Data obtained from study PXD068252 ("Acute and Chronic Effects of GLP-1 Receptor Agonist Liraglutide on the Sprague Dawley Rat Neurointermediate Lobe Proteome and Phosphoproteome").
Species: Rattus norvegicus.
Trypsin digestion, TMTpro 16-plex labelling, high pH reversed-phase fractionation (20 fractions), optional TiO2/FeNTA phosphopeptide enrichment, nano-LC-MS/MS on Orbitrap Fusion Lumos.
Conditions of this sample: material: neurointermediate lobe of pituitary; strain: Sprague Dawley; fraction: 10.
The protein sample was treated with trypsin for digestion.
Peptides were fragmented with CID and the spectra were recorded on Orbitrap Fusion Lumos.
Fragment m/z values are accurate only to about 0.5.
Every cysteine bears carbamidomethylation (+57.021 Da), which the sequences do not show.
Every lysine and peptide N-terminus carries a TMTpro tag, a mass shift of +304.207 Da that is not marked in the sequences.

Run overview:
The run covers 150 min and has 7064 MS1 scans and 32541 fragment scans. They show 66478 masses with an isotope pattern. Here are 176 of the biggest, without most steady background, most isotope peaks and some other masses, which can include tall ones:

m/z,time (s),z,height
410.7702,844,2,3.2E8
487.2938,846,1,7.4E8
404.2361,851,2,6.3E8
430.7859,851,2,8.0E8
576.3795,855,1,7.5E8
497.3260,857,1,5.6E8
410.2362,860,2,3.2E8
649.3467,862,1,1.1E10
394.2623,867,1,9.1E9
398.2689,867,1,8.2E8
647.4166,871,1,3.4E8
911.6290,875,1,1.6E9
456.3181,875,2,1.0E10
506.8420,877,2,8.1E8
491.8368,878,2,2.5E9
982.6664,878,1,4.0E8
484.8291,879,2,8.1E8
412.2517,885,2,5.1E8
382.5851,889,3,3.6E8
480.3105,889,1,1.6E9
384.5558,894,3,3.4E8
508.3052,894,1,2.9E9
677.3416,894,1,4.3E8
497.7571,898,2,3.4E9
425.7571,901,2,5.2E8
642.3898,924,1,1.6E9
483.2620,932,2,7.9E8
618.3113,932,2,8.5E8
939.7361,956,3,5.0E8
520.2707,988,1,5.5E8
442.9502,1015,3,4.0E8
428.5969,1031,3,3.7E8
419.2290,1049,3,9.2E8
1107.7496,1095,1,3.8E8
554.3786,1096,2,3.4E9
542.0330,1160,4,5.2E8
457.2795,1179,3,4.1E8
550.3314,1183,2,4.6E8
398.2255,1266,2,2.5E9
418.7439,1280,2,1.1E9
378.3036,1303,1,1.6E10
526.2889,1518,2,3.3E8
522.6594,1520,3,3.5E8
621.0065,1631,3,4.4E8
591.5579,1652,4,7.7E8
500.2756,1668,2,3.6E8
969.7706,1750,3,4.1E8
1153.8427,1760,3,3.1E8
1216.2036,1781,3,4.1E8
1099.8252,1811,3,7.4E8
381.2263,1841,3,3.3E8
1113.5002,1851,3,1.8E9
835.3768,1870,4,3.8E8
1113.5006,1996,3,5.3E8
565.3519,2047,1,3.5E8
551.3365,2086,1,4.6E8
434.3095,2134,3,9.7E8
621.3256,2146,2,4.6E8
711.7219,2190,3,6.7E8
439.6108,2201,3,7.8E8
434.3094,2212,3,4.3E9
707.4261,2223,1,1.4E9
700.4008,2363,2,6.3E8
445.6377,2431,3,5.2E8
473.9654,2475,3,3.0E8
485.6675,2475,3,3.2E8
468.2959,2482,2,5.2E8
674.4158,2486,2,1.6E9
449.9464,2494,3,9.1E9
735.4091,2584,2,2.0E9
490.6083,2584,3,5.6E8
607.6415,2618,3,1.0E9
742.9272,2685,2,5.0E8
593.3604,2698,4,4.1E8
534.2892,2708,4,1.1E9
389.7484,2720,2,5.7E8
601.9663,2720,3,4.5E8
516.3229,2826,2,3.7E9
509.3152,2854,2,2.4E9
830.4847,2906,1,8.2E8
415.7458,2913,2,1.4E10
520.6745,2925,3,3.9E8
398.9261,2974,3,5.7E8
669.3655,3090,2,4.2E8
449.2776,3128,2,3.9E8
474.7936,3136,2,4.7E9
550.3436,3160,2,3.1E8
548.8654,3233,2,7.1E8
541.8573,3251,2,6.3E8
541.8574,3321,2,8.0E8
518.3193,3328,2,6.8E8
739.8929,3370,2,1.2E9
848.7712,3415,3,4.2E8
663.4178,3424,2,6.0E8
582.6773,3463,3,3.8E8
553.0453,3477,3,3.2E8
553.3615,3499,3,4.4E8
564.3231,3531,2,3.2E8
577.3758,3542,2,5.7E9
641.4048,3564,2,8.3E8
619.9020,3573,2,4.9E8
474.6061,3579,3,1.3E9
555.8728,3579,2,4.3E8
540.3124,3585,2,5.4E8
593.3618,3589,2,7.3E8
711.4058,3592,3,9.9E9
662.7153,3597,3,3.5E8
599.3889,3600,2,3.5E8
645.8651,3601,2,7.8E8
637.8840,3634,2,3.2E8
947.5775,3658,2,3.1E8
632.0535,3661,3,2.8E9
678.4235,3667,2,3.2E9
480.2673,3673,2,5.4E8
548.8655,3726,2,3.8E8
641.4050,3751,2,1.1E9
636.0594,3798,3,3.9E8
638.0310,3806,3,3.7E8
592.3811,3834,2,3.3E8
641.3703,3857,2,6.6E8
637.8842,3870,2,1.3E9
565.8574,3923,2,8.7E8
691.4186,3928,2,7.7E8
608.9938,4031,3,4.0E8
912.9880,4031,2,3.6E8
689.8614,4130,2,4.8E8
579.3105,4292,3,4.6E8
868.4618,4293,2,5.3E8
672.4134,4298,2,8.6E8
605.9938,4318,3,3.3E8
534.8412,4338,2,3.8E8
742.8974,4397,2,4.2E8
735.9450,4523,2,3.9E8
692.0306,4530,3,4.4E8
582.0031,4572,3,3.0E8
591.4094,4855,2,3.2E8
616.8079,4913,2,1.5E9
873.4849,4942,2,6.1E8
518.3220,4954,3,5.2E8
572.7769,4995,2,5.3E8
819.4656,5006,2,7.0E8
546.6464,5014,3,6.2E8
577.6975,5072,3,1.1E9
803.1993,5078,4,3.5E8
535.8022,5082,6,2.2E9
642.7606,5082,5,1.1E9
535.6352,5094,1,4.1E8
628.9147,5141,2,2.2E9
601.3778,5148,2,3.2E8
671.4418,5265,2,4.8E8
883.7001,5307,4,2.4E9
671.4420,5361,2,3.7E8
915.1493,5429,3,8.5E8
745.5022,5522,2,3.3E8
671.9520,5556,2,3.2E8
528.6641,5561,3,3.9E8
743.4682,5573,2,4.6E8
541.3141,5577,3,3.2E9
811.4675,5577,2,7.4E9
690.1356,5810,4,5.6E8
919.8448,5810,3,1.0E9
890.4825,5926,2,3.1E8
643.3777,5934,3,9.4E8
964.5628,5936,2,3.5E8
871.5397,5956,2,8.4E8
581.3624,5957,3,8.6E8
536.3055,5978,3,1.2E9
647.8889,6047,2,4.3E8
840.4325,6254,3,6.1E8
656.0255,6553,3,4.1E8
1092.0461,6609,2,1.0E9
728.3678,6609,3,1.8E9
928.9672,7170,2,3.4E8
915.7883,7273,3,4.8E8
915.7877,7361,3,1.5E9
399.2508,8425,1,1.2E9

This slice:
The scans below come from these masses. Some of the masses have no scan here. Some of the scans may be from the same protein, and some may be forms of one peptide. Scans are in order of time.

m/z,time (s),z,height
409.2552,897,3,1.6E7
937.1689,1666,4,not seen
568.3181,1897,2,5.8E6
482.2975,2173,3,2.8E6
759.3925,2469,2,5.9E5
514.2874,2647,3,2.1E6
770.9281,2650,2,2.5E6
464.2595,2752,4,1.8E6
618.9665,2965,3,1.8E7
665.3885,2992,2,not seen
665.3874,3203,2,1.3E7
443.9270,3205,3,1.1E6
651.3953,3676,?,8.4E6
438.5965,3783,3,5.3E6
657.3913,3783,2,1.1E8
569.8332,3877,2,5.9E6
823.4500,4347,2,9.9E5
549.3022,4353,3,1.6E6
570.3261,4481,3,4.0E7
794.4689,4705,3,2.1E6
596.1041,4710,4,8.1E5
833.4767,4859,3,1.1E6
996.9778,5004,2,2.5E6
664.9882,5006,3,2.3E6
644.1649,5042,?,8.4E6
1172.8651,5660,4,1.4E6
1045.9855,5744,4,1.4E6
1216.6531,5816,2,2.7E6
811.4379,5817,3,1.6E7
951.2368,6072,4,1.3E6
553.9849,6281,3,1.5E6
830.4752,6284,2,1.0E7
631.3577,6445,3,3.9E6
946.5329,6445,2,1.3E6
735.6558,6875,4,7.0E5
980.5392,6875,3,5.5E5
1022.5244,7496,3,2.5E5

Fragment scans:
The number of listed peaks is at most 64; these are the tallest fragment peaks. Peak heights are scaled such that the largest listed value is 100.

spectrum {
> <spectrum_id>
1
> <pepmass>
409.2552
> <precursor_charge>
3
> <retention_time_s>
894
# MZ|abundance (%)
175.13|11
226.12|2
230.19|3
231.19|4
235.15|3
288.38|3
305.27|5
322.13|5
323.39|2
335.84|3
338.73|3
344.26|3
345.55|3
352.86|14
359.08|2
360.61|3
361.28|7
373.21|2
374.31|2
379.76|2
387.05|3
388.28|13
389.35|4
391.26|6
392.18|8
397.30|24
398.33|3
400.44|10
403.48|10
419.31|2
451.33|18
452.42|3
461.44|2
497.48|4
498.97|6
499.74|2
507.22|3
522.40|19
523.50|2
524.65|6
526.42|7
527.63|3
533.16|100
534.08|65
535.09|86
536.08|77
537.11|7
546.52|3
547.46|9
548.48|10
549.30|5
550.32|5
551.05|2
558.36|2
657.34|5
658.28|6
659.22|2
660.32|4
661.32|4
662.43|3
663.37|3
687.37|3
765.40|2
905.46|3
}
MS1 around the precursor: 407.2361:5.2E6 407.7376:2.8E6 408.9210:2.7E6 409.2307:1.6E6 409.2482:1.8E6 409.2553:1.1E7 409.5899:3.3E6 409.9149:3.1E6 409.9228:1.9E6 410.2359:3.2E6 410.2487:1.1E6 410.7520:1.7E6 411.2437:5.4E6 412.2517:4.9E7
Match: SRRAYIR
Assignment confidence: 75%
Alternative assignments: something unlisted, probability 25%
From: Netrin receptor UNC5B (Unc5b, O08722), if the peptide is right
Fragment assignments: 175.13 y1; 288.38 y2; 352.86 b3^2+; 388.28 b4^2+; 392.18 b1; 403.48 prec-H2O^3+; 451.33 y3; 452.42 y3 iso1; 522.40 y4; 523.50 y4 iso1; 526.42 b6^2+; 548.48 b2; 549.30 b2 iso1

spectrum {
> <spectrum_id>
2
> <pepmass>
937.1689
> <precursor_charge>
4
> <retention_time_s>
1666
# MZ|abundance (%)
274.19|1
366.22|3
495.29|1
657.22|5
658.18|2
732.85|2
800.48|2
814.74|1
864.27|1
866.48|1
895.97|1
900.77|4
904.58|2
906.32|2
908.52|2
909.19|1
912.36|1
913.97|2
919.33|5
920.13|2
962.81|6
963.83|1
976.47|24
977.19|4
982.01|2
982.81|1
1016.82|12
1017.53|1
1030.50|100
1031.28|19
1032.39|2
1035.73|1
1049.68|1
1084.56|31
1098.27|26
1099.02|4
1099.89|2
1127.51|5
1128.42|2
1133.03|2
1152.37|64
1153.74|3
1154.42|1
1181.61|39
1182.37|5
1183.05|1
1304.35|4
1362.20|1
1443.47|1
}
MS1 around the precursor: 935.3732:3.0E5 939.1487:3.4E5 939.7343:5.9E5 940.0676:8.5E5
Match: no reliable match

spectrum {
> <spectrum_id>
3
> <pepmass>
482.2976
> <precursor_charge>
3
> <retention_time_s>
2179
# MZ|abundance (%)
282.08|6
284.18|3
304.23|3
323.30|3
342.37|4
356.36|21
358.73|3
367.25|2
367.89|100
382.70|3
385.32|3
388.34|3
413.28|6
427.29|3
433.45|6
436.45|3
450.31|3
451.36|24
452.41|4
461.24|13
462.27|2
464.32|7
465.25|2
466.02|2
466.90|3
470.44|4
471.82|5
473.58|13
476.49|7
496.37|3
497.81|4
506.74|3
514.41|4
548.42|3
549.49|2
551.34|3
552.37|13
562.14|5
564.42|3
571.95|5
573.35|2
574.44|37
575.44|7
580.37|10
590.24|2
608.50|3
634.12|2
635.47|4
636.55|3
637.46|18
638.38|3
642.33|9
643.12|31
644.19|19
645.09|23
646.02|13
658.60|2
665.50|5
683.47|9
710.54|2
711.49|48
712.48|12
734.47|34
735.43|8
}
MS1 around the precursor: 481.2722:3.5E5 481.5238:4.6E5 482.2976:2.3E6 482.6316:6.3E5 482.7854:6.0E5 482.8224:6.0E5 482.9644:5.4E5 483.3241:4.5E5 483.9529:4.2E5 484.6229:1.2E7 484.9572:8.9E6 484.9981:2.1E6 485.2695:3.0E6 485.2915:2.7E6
Match: GVLHPGEK
Assignment confidence: 99%
From: Leucine-rich repeat flightless-interacting protein 1 (Lrrfip1, Q66HF9)
Fragment assignments: 356.36 b4^2+; 367.89 y4^2+; 451.36 y1; 452.41 y1 iso1; 461.24 b2; 462.27 b2 iso1; 574.44 b3; 575.44 b3 iso1; 580.37 y2; 637.46 y3; 638.38 y3 iso1; 711.49 b4; 712.48 b4 iso1; 734.47 y4; 735.43 y4 iso1

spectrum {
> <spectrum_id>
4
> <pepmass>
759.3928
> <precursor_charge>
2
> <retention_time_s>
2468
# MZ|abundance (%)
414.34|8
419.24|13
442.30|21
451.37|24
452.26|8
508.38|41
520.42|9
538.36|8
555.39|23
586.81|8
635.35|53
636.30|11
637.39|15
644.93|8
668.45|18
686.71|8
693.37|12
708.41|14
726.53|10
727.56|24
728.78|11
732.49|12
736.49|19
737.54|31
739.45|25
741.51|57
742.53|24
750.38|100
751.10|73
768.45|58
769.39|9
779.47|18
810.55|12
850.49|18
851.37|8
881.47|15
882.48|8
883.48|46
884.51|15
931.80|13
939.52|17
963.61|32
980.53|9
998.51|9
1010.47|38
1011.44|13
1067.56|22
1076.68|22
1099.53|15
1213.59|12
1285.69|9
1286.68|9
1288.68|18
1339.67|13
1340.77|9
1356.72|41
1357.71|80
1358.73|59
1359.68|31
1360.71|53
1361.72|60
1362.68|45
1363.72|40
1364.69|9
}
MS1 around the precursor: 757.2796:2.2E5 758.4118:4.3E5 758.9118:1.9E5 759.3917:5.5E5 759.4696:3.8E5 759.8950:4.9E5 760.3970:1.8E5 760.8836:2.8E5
Match: NTDDMEGK
Assignment confidence: 99%
From: Zinc finger, DBF-type containing 2 (Zdbf2, D4A582)
Fragment assignments: 419.24 b1; 442.30 y5^2+; 451.37 y1; 452.26 y1 iso1; 508.38 y2; 520.42 b2; 635.35 b3; 636.30 b3 iso1; 637.39 y3; 768.45 y4; 769.39 y4 iso1; 881.47 b5; 882.48 b5 iso1; 883.48 y5; 884.51 y5 iso1; 980.53 y6-H2O; 998.51 y6; 1010.47 b6; 1011.44 b6 iso1; 1067.56 b7; 1099.53 y7

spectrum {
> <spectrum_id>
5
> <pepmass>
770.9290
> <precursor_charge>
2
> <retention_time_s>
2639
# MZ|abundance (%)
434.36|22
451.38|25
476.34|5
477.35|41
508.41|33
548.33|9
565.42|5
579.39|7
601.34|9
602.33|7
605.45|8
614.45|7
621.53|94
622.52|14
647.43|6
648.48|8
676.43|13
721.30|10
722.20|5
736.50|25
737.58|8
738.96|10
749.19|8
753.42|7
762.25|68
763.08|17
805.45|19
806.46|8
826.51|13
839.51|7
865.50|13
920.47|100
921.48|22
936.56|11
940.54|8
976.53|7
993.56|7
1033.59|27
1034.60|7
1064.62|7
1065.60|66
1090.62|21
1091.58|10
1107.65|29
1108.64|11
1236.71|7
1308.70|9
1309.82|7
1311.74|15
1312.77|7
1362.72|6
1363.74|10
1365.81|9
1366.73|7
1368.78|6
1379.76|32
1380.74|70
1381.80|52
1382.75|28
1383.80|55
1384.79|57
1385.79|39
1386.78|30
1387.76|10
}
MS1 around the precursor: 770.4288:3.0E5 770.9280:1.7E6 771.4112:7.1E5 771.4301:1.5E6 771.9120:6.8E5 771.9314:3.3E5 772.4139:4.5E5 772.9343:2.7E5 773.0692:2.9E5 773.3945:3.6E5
Match: ENQEDLGK
Assignment confidence: 99%
From: Leucine-rich repeat flightless-interacting protein 1 (Lrrfip1, Q66HF9)
Fragment assignments: 434.36 b1; 451.38 y1; 508.41 y2; 548.33 b2; 621.53 y3; 622.52 y3 iso1; 648.48 a3; 676.43 b3; 736.50 y4; 737.58 y4 iso1; 762.25 prec-H2O^2+; 805.45 b4; 806.46 b4 iso1; 865.50 y5; 920.47 b5; 921.48 b5 iso1; 976.53 y6-NH3; 993.56 y6; 1033.59 b6; 1034.60 b6 iso1; 1090.62 b7; 1091.58 b7 iso1; 1107.65 y7; 1108.64 y7 iso1

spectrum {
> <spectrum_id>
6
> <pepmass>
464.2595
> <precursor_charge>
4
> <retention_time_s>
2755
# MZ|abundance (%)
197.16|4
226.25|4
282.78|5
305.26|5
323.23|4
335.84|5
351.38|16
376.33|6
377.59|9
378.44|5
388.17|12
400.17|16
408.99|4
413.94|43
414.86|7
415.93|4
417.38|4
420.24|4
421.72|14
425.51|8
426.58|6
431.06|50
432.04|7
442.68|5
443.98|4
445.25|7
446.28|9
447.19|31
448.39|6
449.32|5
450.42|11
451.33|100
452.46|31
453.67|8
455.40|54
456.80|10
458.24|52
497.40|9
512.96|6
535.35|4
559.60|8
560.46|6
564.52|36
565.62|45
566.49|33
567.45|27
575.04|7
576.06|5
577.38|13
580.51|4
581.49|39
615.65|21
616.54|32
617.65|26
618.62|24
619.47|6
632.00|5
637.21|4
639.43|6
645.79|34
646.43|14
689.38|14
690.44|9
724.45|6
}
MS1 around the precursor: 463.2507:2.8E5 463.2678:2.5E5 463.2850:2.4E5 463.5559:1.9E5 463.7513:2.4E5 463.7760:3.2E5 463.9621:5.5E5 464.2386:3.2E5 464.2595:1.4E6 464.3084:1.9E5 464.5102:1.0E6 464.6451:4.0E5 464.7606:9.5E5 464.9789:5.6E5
Match: ASNFHYHELK
Assignment confidence: 99%
From: Calcium-activated potassium channel subunit alpha-1 (Kcnma1, Q62976)
Fragment assignments: 376.33 b1; 377.59 y6^3+; 388.17 b7^3+; 431.06 b8^3+ or b5^2+; 451.33 y1; 452.46 y1 iso1; 497.40 y5^2+; 512.96 b6^2+; 564.52 y2; 565.62 y6^2+; 577.38 b3; 581.49 b7^2+; 639.43 y7^2+; 645.79 b8^2+; 724.45 b4

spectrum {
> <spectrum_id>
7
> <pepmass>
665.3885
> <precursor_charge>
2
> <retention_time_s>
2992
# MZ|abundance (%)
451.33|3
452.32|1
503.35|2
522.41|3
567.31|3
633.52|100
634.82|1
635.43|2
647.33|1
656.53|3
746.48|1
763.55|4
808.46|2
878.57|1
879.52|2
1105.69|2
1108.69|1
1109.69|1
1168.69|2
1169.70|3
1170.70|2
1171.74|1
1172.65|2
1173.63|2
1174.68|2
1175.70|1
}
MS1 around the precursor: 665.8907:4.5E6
Match: M[Oxidation]DGALAK
Assignment confidence: 90%
From: RCG60691 (rCG_60691, A6JJM0)
Fragment assignments: 451.33 y1; 522.41 y2; 567.31 b2; 635.43 y3; 656.53 prec-H2O^2+; 763.55 y5; 808.46 b5; 879.52 b6

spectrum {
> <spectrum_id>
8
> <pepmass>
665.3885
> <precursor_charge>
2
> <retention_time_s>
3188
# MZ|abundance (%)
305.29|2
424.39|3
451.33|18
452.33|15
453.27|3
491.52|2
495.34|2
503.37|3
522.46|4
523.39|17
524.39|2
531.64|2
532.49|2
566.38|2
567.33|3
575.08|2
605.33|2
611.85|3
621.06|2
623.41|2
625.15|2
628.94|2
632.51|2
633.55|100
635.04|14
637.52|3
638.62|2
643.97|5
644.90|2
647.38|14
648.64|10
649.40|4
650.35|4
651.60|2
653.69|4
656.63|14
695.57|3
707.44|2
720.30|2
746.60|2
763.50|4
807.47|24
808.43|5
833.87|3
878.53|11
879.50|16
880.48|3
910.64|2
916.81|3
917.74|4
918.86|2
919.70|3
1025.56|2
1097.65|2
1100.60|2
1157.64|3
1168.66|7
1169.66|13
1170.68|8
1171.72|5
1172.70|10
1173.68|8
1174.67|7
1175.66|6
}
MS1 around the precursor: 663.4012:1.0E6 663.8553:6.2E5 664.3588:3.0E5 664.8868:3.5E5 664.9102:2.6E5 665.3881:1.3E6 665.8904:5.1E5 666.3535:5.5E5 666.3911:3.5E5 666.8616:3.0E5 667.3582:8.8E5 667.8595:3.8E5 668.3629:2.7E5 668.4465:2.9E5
The same precursor as scan 7, but 3 min later. Shared peaks include scan 7's b2, b5, b6, y1, y2 and y5.
Match: M[Oxidation]DGALAK
Assignment confidence: 90%
From: RCG60691 (rCG_60691, A6JJM0)
Fragment assignments: 424.39 a1; 451.33 y1; 522.46 y2; 567.33 b2; 656.63 prec-H2O^2+; 763.50 y5; 808.43 b5; 878.53 y6; 879.50 b6; 880.48 b6 iso1

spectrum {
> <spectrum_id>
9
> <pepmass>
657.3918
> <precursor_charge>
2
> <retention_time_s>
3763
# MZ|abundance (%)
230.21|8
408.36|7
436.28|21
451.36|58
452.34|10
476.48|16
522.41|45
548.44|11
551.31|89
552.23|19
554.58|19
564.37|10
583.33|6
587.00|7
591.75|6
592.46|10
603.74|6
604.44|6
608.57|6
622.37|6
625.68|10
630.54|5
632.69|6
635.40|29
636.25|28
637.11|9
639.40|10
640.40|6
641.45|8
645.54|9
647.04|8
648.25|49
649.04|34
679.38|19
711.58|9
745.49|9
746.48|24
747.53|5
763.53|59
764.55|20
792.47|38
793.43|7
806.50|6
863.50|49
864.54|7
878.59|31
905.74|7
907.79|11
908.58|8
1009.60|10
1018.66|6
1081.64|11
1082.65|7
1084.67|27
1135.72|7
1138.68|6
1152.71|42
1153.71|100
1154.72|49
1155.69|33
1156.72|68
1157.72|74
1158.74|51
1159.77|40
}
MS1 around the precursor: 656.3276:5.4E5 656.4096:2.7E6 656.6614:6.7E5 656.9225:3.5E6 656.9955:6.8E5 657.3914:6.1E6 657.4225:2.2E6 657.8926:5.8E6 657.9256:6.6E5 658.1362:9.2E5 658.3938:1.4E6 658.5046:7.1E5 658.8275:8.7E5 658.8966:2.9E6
Compared with scan 7, the neutral mass is about 15.99 Da lighter. Shared peaks include scan 7's y1, y2, y3 and y5. Moved by the same mass: that scan's b2 to 551.31, b5 to 792.47, b6 to 863.50.
Match: MDGALAK
Assignment confidence: 98%
From: RCG60691 (rCG_60691, A6JJM0)
Fragment assignments: 408.36 a1; 436.28 b1; 451.36 y1; 452.34 y1 iso1; 522.41 y2; 551.31 b2; 552.23 b2 iso1; 635.40 y3; 648.25 prec-H2O^2+; 679.38 b4; 745.49 y5-H2O; 746.48 y5-NH3; 747.53 y5-NH3 iso1; 763.53 y5; 764.55 y5 iso1; 792.47 b5; 793.43 b5 iso1; 863.50 b6; 864.54 b6 iso1; 878.59 y6

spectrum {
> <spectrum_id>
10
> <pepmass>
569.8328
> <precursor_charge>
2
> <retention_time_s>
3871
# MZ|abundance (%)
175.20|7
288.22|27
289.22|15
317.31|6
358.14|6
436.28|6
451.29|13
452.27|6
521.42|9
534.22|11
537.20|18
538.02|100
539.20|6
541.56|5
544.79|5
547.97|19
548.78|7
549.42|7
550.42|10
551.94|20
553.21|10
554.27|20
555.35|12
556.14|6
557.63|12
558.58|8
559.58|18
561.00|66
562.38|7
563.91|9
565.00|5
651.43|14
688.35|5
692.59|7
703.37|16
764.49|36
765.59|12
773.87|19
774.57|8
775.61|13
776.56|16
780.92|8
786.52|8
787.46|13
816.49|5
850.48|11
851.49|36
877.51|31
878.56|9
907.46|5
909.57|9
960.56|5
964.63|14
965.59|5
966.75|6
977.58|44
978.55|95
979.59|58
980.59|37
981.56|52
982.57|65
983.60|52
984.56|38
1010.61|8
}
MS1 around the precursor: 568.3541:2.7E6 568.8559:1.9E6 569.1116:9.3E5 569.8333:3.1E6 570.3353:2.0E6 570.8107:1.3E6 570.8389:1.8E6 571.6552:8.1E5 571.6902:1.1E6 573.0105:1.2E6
Match: MNTLLSR
Assignment confidence: 40%
Alternative assignments: MGSALLSR, probability 25%; something unlisted, probability 35%
Different peptides fit this precursor.
Fragment assignments under the best match: 175.20 y1; 436.28 b1; 550.42 b2; 561.00 prec-H2O^2+; 651.43 b3; 703.37 y6; 764.49 b4; 765.59 b4 iso1; 877.51 b5; 878.56 b5 iso1; 964.63 b6; 965.59 b6 iso1

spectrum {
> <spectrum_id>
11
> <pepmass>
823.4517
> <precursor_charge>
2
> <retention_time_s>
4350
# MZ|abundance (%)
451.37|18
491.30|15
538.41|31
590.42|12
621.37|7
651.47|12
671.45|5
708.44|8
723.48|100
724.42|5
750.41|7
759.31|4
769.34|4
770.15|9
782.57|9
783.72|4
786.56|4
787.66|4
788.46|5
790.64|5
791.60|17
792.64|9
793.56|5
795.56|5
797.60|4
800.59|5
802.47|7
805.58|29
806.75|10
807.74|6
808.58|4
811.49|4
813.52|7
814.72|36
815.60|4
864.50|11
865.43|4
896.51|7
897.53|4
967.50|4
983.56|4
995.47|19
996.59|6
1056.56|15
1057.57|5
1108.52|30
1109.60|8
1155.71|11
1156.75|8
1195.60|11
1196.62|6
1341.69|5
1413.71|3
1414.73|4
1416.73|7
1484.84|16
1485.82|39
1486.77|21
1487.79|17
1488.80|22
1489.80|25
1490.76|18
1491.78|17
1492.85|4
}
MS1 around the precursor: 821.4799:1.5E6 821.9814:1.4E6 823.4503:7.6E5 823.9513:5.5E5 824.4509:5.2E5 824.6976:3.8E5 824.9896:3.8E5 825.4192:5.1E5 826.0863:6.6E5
Match: GEVCNMISK
Assignment confidence: 99%
From: Centromere/kinetochore protein zw10 homolog (Zw10, Q4V8C2)
Fragment assignments: 451.37 y1; 491.30 b2; 538.41 y2; 590.42 b3; 651.47 y3; 750.41 b4; 782.57 y4; 783.72 y4 iso1; 814.72 prec-H2O^2+; 864.50 b5; 865.43 b5 iso1; 896.51 y5; 897.53 y5 iso1; 967.50 a6; 995.47 b6; 996.59 b6 iso1; 1056.56 y6; 1057.57 y6 iso1; 1108.52 b7; 1109.60 b7 iso1; 1155.71 y7; 1156.75 y7 iso1; 1195.60 b8; 1196.62 b8 iso1

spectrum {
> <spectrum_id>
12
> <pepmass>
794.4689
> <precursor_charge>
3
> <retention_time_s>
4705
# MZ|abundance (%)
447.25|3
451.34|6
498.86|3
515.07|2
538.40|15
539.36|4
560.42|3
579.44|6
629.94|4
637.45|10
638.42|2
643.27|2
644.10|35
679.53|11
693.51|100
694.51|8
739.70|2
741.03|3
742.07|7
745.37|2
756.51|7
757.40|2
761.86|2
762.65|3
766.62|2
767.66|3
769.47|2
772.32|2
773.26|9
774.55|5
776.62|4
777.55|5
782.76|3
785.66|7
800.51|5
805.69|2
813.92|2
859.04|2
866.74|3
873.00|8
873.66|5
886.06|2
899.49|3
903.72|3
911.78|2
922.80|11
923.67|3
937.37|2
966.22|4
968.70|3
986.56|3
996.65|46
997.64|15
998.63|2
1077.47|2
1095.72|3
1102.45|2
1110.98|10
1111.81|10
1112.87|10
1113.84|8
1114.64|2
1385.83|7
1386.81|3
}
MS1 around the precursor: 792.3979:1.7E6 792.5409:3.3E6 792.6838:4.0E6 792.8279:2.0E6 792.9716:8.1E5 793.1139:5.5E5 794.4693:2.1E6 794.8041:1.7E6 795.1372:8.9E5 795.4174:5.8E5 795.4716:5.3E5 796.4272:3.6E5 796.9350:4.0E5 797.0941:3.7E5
Match: KYQEEVPVYVSK
Assignment confidence: 99%
From: Centromere/kinetochore protein zw10 homolog (Zw10, Q4V8C2)
Fragment assignments: 451.34 y1; 498.86 y6^2+; 538.40 y2; 579.44 b4^2+; 637.45 y3; 638.42 y3 iso1; 644.10 b5^2+; 693.51 b6^2+; 800.51 y4; 873.00 b9^2+; 899.49 y5; 922.80 b10^2+; 966.22 b11^2+; 996.65 y6; 997.64 y6 iso1; 1095.72 y7; 1385.83 b6; 1386.81 b6 iso1

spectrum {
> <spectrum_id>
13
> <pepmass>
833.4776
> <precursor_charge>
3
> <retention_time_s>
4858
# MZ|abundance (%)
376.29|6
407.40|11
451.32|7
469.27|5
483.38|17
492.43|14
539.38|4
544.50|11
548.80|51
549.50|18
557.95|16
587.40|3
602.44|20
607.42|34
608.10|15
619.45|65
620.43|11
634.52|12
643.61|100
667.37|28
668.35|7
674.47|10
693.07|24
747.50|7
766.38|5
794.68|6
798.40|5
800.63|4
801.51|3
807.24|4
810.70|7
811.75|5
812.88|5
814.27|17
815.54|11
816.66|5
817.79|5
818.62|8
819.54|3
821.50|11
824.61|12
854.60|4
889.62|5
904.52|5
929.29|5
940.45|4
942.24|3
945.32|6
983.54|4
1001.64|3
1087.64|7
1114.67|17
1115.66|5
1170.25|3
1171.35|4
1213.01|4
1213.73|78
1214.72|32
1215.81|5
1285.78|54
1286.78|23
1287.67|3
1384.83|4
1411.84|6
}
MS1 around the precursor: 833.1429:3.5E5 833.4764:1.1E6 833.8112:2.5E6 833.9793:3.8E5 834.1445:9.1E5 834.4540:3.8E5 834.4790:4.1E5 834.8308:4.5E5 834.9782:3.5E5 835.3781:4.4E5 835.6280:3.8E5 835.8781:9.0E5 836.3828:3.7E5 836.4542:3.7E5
Match: APEPNSTLVPTPTAAQPAK
Assignment confidence: 99%
From: SEC24 homolog B, COPII coat complex component (Sec24b, A0ABK0LR69)
Fragment assignments: 376.29 b1; 407.40 b5^2+; 451.32 y1; 544.50 y8^2+; 557.95 b8^2+; 602.44 b3; 607.42 b9^2+; 619.45 y3; 620.43 y3 iso1; 634.52 y10-H2O^2+; 643.61 y10^2+; 693.07 y11^2+; 747.50 y4; 818.62 y5; 819.54 y5 iso1; 889.62 y6; 983.54 b7-H2O; 1001.64 b7; 1087.64 y8; 1114.67 b8; 1115.66 b8 iso1; 1213.73 b9; 1214.72 b9 iso1; 1285.78 y10; 1286.78 y10 iso1; 1384.83 y11; 1411.84 b11

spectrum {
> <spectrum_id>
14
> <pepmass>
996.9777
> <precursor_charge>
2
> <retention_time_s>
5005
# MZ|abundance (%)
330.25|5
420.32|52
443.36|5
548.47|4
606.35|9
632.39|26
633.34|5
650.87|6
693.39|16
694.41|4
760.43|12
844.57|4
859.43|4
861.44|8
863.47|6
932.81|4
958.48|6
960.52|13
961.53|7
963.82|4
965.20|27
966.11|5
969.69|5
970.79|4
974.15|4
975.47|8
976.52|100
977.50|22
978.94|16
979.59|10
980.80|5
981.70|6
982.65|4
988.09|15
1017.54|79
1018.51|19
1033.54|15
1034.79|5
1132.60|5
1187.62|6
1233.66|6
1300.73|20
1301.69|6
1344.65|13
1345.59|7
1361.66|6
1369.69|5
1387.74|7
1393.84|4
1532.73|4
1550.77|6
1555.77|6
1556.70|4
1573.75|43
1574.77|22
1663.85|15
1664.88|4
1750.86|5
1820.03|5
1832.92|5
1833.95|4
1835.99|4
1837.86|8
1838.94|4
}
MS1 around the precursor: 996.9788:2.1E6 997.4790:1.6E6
Match: DPDQTDGPGLSYLSSH
Assignment confidence: 99%
From: Gelsolin (Gsn, Q68FP1)
Fragment assignments: 330.25 y3; 420.32 b1; 443.36 y4; 606.35 y5; 632.39 b3; 633.34 b3 iso1; 693.39 y6; 694.41 y6 iso1; 760.43 b4; 844.57 b5-NH3; 861.44 b5; 863.47 y8; 958.48 b6-H2O; 960.52 y9; 961.53 y9 iso1; 976.52 b6; 977.50 b6 iso1; 988.09 prec-H2O^2+; 1017.54 y10; 1018.51 y10 iso1; 1033.54 b7; 1132.60 y11; 1187.62 b9; 1233.66 y12; 1300.73 b10; 1301.69 b10 iso1; 1344.65 y13-NH3; 1345.59 y13-NH3 iso1; 1361.66 y13; 1369.69 b11-H2O; 1387.74 b11; 1532.73 b12-H2O; 1550.77 b12; 1555.77 y15-H2O; 1573.75 y15; 1574.77 y15 iso1; 1663.85 b13; 1664.88 b13 iso1; 1750.86 b14; 1820.03 b15-H2O; 1837.86 b15; 1838.94 b15 iso1

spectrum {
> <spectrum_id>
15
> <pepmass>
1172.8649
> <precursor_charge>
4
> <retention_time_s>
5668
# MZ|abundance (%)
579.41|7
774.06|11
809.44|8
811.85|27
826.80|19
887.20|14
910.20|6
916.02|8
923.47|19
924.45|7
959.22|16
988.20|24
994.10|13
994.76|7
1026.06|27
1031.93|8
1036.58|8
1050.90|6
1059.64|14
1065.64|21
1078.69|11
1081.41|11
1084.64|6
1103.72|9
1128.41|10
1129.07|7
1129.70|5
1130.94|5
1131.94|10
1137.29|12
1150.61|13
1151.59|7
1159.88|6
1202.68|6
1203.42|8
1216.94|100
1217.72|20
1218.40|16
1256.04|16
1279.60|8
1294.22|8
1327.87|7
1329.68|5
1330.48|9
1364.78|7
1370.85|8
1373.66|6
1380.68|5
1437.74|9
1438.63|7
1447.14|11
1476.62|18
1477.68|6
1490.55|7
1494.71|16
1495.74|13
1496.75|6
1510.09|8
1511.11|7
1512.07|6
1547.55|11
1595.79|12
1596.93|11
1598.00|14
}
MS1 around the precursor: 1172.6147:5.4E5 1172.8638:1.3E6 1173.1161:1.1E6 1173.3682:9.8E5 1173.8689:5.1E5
Match: KVEAVSSSVRPGNLQTGLPESFSLTGGTENLNTETTDSR selected as M+1
Assignment confidence: 85%
Alternative assignments: something unlisted, probability 15%
From: Deubiquitinating protein VCPIP1 (Vcpip1, Q8CF97)
Fragment assignments: 579.41 y5; 809.44 y7; 826.80 b10^2+; 887.20 b20^3+; 923.47 y8; 924.45 y8 iso1; 994.10 b23^3+; 1036.58 y9; 1081.41 b15^2+; 1128.41 y21^2+; 1131.94 b16^2+; 1137.29 b28^3+; 1150.61 y10; 1151.59 y10 iso1; 1216.94 b18^2+; 1218.40 b30^3+ or y35^3+; 1279.60 y11; 1380.68 y12; 1437.74 y13; 1438.63 y13 iso1; 1447.14 b22^2+; 1490.55 b23^2+; 1494.71 y14; 1495.74 y14 iso1; 1595.79 y15

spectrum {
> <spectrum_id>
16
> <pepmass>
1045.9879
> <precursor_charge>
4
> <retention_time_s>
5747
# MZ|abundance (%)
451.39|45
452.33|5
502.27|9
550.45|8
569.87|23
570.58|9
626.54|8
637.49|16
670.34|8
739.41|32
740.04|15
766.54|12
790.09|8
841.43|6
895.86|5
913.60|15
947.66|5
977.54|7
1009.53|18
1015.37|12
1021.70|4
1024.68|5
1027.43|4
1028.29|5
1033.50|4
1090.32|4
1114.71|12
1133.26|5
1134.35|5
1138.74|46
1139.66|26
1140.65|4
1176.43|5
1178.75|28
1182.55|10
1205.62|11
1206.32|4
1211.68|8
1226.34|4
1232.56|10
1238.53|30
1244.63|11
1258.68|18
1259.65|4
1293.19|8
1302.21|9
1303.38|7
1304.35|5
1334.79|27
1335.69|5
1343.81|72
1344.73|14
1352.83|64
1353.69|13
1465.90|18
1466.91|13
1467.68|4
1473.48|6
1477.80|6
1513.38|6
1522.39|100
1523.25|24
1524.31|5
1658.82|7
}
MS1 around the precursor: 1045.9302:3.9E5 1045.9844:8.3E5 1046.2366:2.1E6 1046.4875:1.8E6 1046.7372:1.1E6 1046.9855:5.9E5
Match: GPSSQEDESGGIEDS[Phospho]PDRGACSTPELPQFESVK
Assignment confidence: 65%
Alternative assignments: GPSS[Phospho]QEDESGGIEDSPDRGACSTPELPQFESVK, probability 5%; GPSSQEDES[Phospho]GGIEDSPDRGACSTPELPQFESVK, probability 5%; something unlisted, probability 25%
The fragments leave the site open.
From: Band 4.1-like protein 1 (Epb41l1, Q9WTP0), if the peptide is right
Fragment assignments under the best match: 451.39 y1; 452.33 y1 iso1; 550.45 y2; 569.87 y7^2+; 626.54 y8^2+; 637.49 y3; 739.41 y10^2+; 766.54 y4; 790.09 y11^2+; 913.60 y5; 1024.68 y6-NH3; 1027.43 b17-H2O^2+; 1114.71 b18^2+; 1138.74 y7; 1139.66 y7 iso1; 1178.75 b20^2+; 1258.68 b21^2+; 1293.19 b22-H2O^2+; 1302.21 b22^2+; 1335.69 b11; 1343.81 b23-H2O^2+; 1352.83 b23^2+; 1465.90 b25^2+; 1473.48 b26-H3PO4^2+; 1477.80 y10; 1513.38 b26-H2O^2+; 1522.39 b26^2+

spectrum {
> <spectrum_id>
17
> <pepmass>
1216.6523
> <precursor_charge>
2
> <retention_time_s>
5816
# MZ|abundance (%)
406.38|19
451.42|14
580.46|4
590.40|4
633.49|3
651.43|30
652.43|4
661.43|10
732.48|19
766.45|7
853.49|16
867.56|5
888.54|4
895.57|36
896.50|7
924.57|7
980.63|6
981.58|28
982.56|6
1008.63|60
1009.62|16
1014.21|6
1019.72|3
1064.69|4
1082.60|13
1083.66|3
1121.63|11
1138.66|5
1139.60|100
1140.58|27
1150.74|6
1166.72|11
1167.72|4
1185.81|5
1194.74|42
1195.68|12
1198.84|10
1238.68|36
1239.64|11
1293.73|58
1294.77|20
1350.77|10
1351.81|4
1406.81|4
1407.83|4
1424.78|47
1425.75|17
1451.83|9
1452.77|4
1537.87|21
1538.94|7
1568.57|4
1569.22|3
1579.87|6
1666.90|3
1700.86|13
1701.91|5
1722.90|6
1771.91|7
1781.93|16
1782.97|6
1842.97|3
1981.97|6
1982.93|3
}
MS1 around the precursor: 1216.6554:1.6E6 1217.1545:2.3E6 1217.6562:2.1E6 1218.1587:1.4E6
Match: TPSAAYLWVGTGASDAEK
Assignment confidence: 99%
From: Gelsolin (Gsn, Q68FP1)
Fragment assignments: 406.38 b1; 451.42 y1; 580.46 y2; 590.40 b3; 651.43 y3; 652.43 y3 iso1; 661.43 b4; 732.48 b5; 766.45 y4; 853.49 y5; 867.56 a6; 895.57 b6; 896.50 b6 iso1; 924.57 y6; 980.63 a7; 981.58 y7; 982.56 y7 iso1; 1008.63 b7; 1009.62 b7 iso1; 1014.21 y17^2+; 1064.69 y8-H2O; 1082.60 y8; 1083.66 y8 iso1; 1121.63 y9-H2O; 1139.60 y9; 1140.58 y9 iso1; 1166.72 a8; 1194.74 b8; 1195.68 b8 iso1; 1238.68 y10; 1239.64 y10 iso1; 1293.73 b9; 1294.77 b9 iso1; 1350.77 b10; 1351.81 b10 iso1; 1406.81 y11-H2O; 1424.78 y11; 1425.75 y11 iso1; 1451.83 b11; 1452.77 b11 iso1; 1537.87 y12; 1538.94 y12 iso1; 1579.87 b13; 1666.90 b14; 1700.86 y13; 1701.91 y13 iso1; 1771.91 y14; 1781.93 b15; 1782.97 b15 iso1; 1842.97 y15; 1981.97 b17; 1982.93 b17 iso1

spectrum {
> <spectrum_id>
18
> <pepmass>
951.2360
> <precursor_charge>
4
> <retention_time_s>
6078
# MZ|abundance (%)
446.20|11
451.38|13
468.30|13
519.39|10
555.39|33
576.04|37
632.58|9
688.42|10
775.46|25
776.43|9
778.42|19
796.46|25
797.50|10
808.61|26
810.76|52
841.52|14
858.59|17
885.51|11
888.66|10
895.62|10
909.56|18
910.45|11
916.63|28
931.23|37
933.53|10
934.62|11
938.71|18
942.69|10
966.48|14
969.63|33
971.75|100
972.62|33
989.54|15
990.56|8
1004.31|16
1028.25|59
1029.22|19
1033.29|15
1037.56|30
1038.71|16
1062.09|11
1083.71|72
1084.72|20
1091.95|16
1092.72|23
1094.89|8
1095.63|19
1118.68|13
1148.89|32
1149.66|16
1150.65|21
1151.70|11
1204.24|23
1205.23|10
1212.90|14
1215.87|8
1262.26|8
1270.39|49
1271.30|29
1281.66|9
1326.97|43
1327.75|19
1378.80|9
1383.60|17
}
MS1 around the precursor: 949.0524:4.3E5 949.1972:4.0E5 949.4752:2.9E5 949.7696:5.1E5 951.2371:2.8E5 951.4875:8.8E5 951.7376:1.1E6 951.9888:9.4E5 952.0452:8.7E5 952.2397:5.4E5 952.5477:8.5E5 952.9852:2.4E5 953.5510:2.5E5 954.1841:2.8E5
Match: YSPGSLQILDQLQLPEHCHYETLSSVQQAR
Assignment confidence: 99%
From: Methylthioribose-1-phosphate isomerase (Mri1, Q5HZE4)
Fragment assignments: 468.30 b1; 555.39 b2; 576.04 b8^2+; 688.42 y6; 775.46 y7; 776.43 y7 iso1; 778.42 b5-H2O; 796.46 b5; 797.50 b5 iso1; 858.59 y14^2+; 888.66 y8; 909.56 b6; 910.45 b6 iso1; 931.23 b14^2+; 971.75 y16^2+; 989.54 y9; 990.56 y9 iso1; 1028.25 y17^2+; 1037.56 b7; 1038.71 b7 iso1; 1091.95 y18^2+; 1118.68 y10; 1148.89 y19^2+; 1150.65 b8; 1151.70 b8 iso1; 1212.90 y20^2+; 1270.39 y21^2+; 1281.66 y11; 1326.97 y22^2+; 1378.80 b10

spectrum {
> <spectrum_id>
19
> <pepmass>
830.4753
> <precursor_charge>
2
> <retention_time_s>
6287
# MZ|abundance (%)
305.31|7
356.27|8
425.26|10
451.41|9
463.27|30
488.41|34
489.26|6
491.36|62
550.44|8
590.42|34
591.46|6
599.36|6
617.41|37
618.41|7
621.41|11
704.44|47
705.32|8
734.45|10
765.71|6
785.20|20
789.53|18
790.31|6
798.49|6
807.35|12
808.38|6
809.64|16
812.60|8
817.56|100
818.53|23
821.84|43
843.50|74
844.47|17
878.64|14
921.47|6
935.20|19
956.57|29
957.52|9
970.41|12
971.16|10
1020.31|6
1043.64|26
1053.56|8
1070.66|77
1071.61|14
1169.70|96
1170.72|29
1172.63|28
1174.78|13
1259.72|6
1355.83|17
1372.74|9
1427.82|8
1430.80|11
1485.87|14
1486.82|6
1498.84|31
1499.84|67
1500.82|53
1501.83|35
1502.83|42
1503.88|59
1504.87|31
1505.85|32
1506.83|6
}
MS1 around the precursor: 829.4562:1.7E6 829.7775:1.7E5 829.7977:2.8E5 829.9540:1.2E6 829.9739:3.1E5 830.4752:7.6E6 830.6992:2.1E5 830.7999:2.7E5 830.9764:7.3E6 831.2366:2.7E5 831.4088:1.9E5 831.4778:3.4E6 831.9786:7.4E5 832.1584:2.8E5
Match: WVNLPEESLLR
Assignment confidence: 99%
From: Beta-1,4-glucuronyltransferase 1 (B4gat1, D3ZHA1)
Fragment assignments: 463.27 a1; 488.41 y4; 489.26 y4 iso1; 491.36 b1; 590.42 b2; 591.46 b2 iso1; 599.36 y5-H2O; 617.41 y5; 618.41 y5 iso1; 704.44 b3; 705.32 b3 iso1; 789.53 a4; 817.56 b4; 818.53 b4 iso1; 821.84 prec-H2O^2+; 843.50 y7; 844.47 y7 iso1; 956.57 y8; 957.52 y8 iso1; 1043.64 b6; 1053.56 y9-NH3; 1070.66 y9; 1071.61 y9 iso1; 1169.70 y10; 1170.72 y10 iso1; 1172.63 b7; 1259.72 b8; 1355.83 b9-NH3; 1372.74 b9; 1485.87 b10; 1486.82 b10 iso1

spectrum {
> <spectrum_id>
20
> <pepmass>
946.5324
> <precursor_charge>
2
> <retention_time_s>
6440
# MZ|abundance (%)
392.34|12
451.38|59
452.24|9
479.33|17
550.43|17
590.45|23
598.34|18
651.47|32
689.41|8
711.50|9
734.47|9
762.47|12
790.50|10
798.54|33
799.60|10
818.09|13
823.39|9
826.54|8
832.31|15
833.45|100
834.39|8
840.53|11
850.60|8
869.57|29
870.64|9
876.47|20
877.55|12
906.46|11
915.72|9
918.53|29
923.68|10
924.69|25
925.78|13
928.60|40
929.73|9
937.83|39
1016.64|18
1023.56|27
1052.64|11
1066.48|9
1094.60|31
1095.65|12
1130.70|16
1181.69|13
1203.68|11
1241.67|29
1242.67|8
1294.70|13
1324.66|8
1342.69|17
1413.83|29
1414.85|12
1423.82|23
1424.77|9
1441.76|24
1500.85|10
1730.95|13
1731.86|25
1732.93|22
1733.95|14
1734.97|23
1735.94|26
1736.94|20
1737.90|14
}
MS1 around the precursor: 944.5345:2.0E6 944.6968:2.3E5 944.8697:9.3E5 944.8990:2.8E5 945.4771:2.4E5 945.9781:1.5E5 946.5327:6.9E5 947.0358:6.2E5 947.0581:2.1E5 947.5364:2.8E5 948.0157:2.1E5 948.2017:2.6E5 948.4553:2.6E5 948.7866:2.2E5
Match: SSPWNFAFTVK
Assignment confidence: 99%
From: Band 4.1-like protein 1 (Epb41l1, Q9WTP0)
Fragment assignments: 392.34 b1; 451.38 y1; 452.24 y1 iso1; 479.33 b2; 550.43 y2; 651.47 y3; 734.47 a4; 762.47 b4; 798.54 y4; 799.60 y4 iso1; 869.57 y5; 870.64 y5 iso1; 876.47 b5; 877.55 b5 iso1; 937.83 prec-H2O^2+; 1016.64 y6; 1023.56 b6; 1094.60 b7; 1095.65 b7 iso1; 1130.70 y7; 1241.67 b8; 1242.67 b8 iso1; 1324.66 b9-H2O; 1342.69 b9; 1413.83 y9; 1414.85 y9 iso1; 1423.82 b10-H2O; 1441.76 b10; 1500.85 y10

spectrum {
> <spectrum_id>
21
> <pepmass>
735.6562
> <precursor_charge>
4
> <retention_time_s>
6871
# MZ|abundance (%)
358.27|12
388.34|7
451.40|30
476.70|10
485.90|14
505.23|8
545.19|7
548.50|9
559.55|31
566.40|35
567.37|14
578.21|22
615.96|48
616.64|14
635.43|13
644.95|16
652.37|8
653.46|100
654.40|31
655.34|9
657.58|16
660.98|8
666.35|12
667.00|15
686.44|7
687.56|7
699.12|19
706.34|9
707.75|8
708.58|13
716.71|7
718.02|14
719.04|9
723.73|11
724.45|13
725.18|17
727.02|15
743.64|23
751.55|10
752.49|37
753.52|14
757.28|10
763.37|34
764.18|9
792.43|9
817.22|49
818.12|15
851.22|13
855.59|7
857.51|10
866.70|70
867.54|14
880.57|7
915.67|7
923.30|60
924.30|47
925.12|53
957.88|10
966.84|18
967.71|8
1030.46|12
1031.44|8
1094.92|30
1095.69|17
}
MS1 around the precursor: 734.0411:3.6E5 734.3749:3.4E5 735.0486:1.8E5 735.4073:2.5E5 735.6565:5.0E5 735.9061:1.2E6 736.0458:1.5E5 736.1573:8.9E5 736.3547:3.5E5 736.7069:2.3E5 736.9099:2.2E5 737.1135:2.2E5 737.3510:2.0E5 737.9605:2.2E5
Match: HINDSVFLTTAEVISQQVSDK
Assignment confidence: 99%
From: NADP-dependent malic enzyme (Me1, P13697)
Fragment assignments: 451.40 y1; 485.90 b6^2+; 559.55 b7^2+; 566.40 y2; 567.37 y2 iso1; 615.96 b8^2+; 635.43 y3-H2O; 652.37 b3-NH3; 653.46 y3; 654.40 y3 iso1; 743.64 b11-H2O^2+; 752.49 y4; 753.52 y4 iso1; 817.22 b12^2+; 855.59 y13^2+; 857.51 b13-H2O^2+; 866.70 b13^2+; 880.57 y5; 923.30 b14^2+; 966.84 b15^2+; 1094.92 b17^2+; 1095.69 y7

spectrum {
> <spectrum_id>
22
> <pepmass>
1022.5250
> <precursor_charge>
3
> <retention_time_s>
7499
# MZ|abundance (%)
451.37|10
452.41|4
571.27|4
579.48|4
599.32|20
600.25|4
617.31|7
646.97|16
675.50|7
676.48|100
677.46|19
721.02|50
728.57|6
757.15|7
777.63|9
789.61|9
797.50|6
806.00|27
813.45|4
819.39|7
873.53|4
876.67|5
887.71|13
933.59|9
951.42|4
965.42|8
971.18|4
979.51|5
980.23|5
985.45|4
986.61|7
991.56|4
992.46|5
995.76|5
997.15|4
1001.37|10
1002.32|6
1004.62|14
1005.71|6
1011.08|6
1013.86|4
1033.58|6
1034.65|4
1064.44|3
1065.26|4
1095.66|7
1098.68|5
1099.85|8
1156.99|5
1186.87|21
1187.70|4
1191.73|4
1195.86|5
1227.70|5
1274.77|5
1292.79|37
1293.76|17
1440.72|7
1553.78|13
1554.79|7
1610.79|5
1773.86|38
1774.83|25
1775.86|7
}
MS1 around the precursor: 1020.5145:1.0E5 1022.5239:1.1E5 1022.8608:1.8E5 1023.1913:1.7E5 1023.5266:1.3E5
Match: GCDSNFIENVLGYPDFGSIPQK
Assignment confidence: 99%
From: SEC24 homolog B, COPII coat complex component (Sec24b, A0ABK0LR69)
Fragment assignments: 451.37 y1; 579.48 y2; 646.97 y9^2+; 676.48 y3; 677.46 y3 iso1; 721.02 b10^2+; 728.57 y10^2+; 757.15 y11^2+; 777.63 b11^2+; 789.61 y4; 806.00 b12^2+; 813.45 y12^2+; 876.67 y5; 887.71 b13^2+; 933.59 y6; 985.45 b6; 1095.66 b17^2+; 1098.68 b7; 1186.87 b19-H2O^2+; 1227.70 b8; 1274.77 y9-H2O; 1292.79 y9; 1293.76 y9 iso1; 1440.72 b10; 1553.78 b11; 1554.79 b11 iso1; 1610.79 b12; 1773.86 b13; 1774.83 b13 iso1

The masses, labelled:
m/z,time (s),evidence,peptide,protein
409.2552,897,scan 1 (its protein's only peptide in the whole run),SRRAYIR (uncertain),"Unc5b, if the peptide is right (rests on one peptide)"
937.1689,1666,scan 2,unassigned,-
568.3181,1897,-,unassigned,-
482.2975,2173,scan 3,GVLHPGEK,Lrrfip1
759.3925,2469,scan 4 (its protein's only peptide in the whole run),NTDDMEGK,Zdbf2 (rests on one peptide)
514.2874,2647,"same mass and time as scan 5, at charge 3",ENQEDLGK,Lrrfip1
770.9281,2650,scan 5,ENQEDLGK,Lrrfip1
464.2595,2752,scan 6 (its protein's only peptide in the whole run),ASNFHYHELK,Kcnma1 (rests on one peptide)
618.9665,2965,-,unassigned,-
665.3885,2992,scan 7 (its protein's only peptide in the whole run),M[Oxidation]DGALAK,RCG60691 (A6JJM0) (rests on one peptide)
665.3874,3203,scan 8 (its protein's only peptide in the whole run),M[Oxidation]DGALAK,RCG60691 (A6JJM0) (rests on one peptide)
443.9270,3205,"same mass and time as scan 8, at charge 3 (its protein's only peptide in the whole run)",M[Oxidation]DGALAK,RCG60691 (A6JJM0) (rests on one peptide)
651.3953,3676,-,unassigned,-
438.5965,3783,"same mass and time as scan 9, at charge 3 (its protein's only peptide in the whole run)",MDGALAK,RCG60691 (A6JJM0) (rests on one peptide)
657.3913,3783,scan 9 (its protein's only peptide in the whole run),MDGALAK,RCG60691 (A6JJM0) (rests on one peptide)
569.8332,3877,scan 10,MNTLLSR (only a guess),-
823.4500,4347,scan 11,GEVCNMISK,Zw10
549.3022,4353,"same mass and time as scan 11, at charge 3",GEVCNMISK,Zw10
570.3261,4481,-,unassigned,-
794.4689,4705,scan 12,KYQEEVPVYVSK,Zw10
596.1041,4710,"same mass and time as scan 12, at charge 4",KYQEEVPVYVSK,Zw10
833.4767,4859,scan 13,APEPNSTLVPTPTAAQPAK,Sec24b
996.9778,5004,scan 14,DPDQTDGPGLSYLSSH,Gsn
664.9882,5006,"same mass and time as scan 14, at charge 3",DPDQTDGPGLSYLSSH,Gsn
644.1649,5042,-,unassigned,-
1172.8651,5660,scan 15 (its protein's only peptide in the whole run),KVEAVSSSVRPGNLQTGLPESFSLTGGTENLNTETTDSR selected as M+1,Vcpip1 (rests on one peptide)
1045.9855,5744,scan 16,GPSSQEDESGGIEDS[Phospho]PDRGACSTPELPQFESVK (uncertain),"Epb41l1, if the peptide is right"
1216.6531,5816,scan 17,TPSAAYLWVGTGASDAEK,Gsn
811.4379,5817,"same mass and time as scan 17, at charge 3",TPSAAYLWVGTGASDAEK,Gsn
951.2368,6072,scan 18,YSPGSLQILDQLQLPEHCHYETLSSVQQAR,Mri1
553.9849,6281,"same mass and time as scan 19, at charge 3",WVNLPEESLLR,B4gat1
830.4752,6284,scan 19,WVNLPEESLLR,B4gat1
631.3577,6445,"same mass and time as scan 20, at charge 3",SSPWNFAFTVK,Epb41l1
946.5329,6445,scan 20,SSPWNFAFTVK,Epb41l1
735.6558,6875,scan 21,HINDSVFLTTAEVISQQVSDK,Me1
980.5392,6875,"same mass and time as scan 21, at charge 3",HINDSVFLTTAEVISQQVSDK,Me1
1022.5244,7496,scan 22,GCDSNFIENVLGYPDFGSIPQK,Sec24b

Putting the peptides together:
- Scans 3 and 5: 2 peptides of Leucine-rich repeat flightless-interacting protein 1 (Lrrfip1, Q66HF9). These scans cover residues 282-289 and 384-391 of its 738 residues.
- Scans 11 and 12: 2 peptides of Centromere/kinetochore protein zw10 homolog (Zw10, Q4V8C2). These scans cover residues 36-44 and 706-717 of its 777 residues.
- Scans 13 and 22: 2 peptides of SEC24 homolog B, COPII coat complex component (Sec24b, A0ABK0LR69). These scans cover residues 456-474 and 1190-1211 of its 1284 residues.
- Scans 14 and 17: 2 peptides of Gelsolin (Gsn, Q68FP1). These scans cover residues 396-411 and 596-613 of its 780 residues.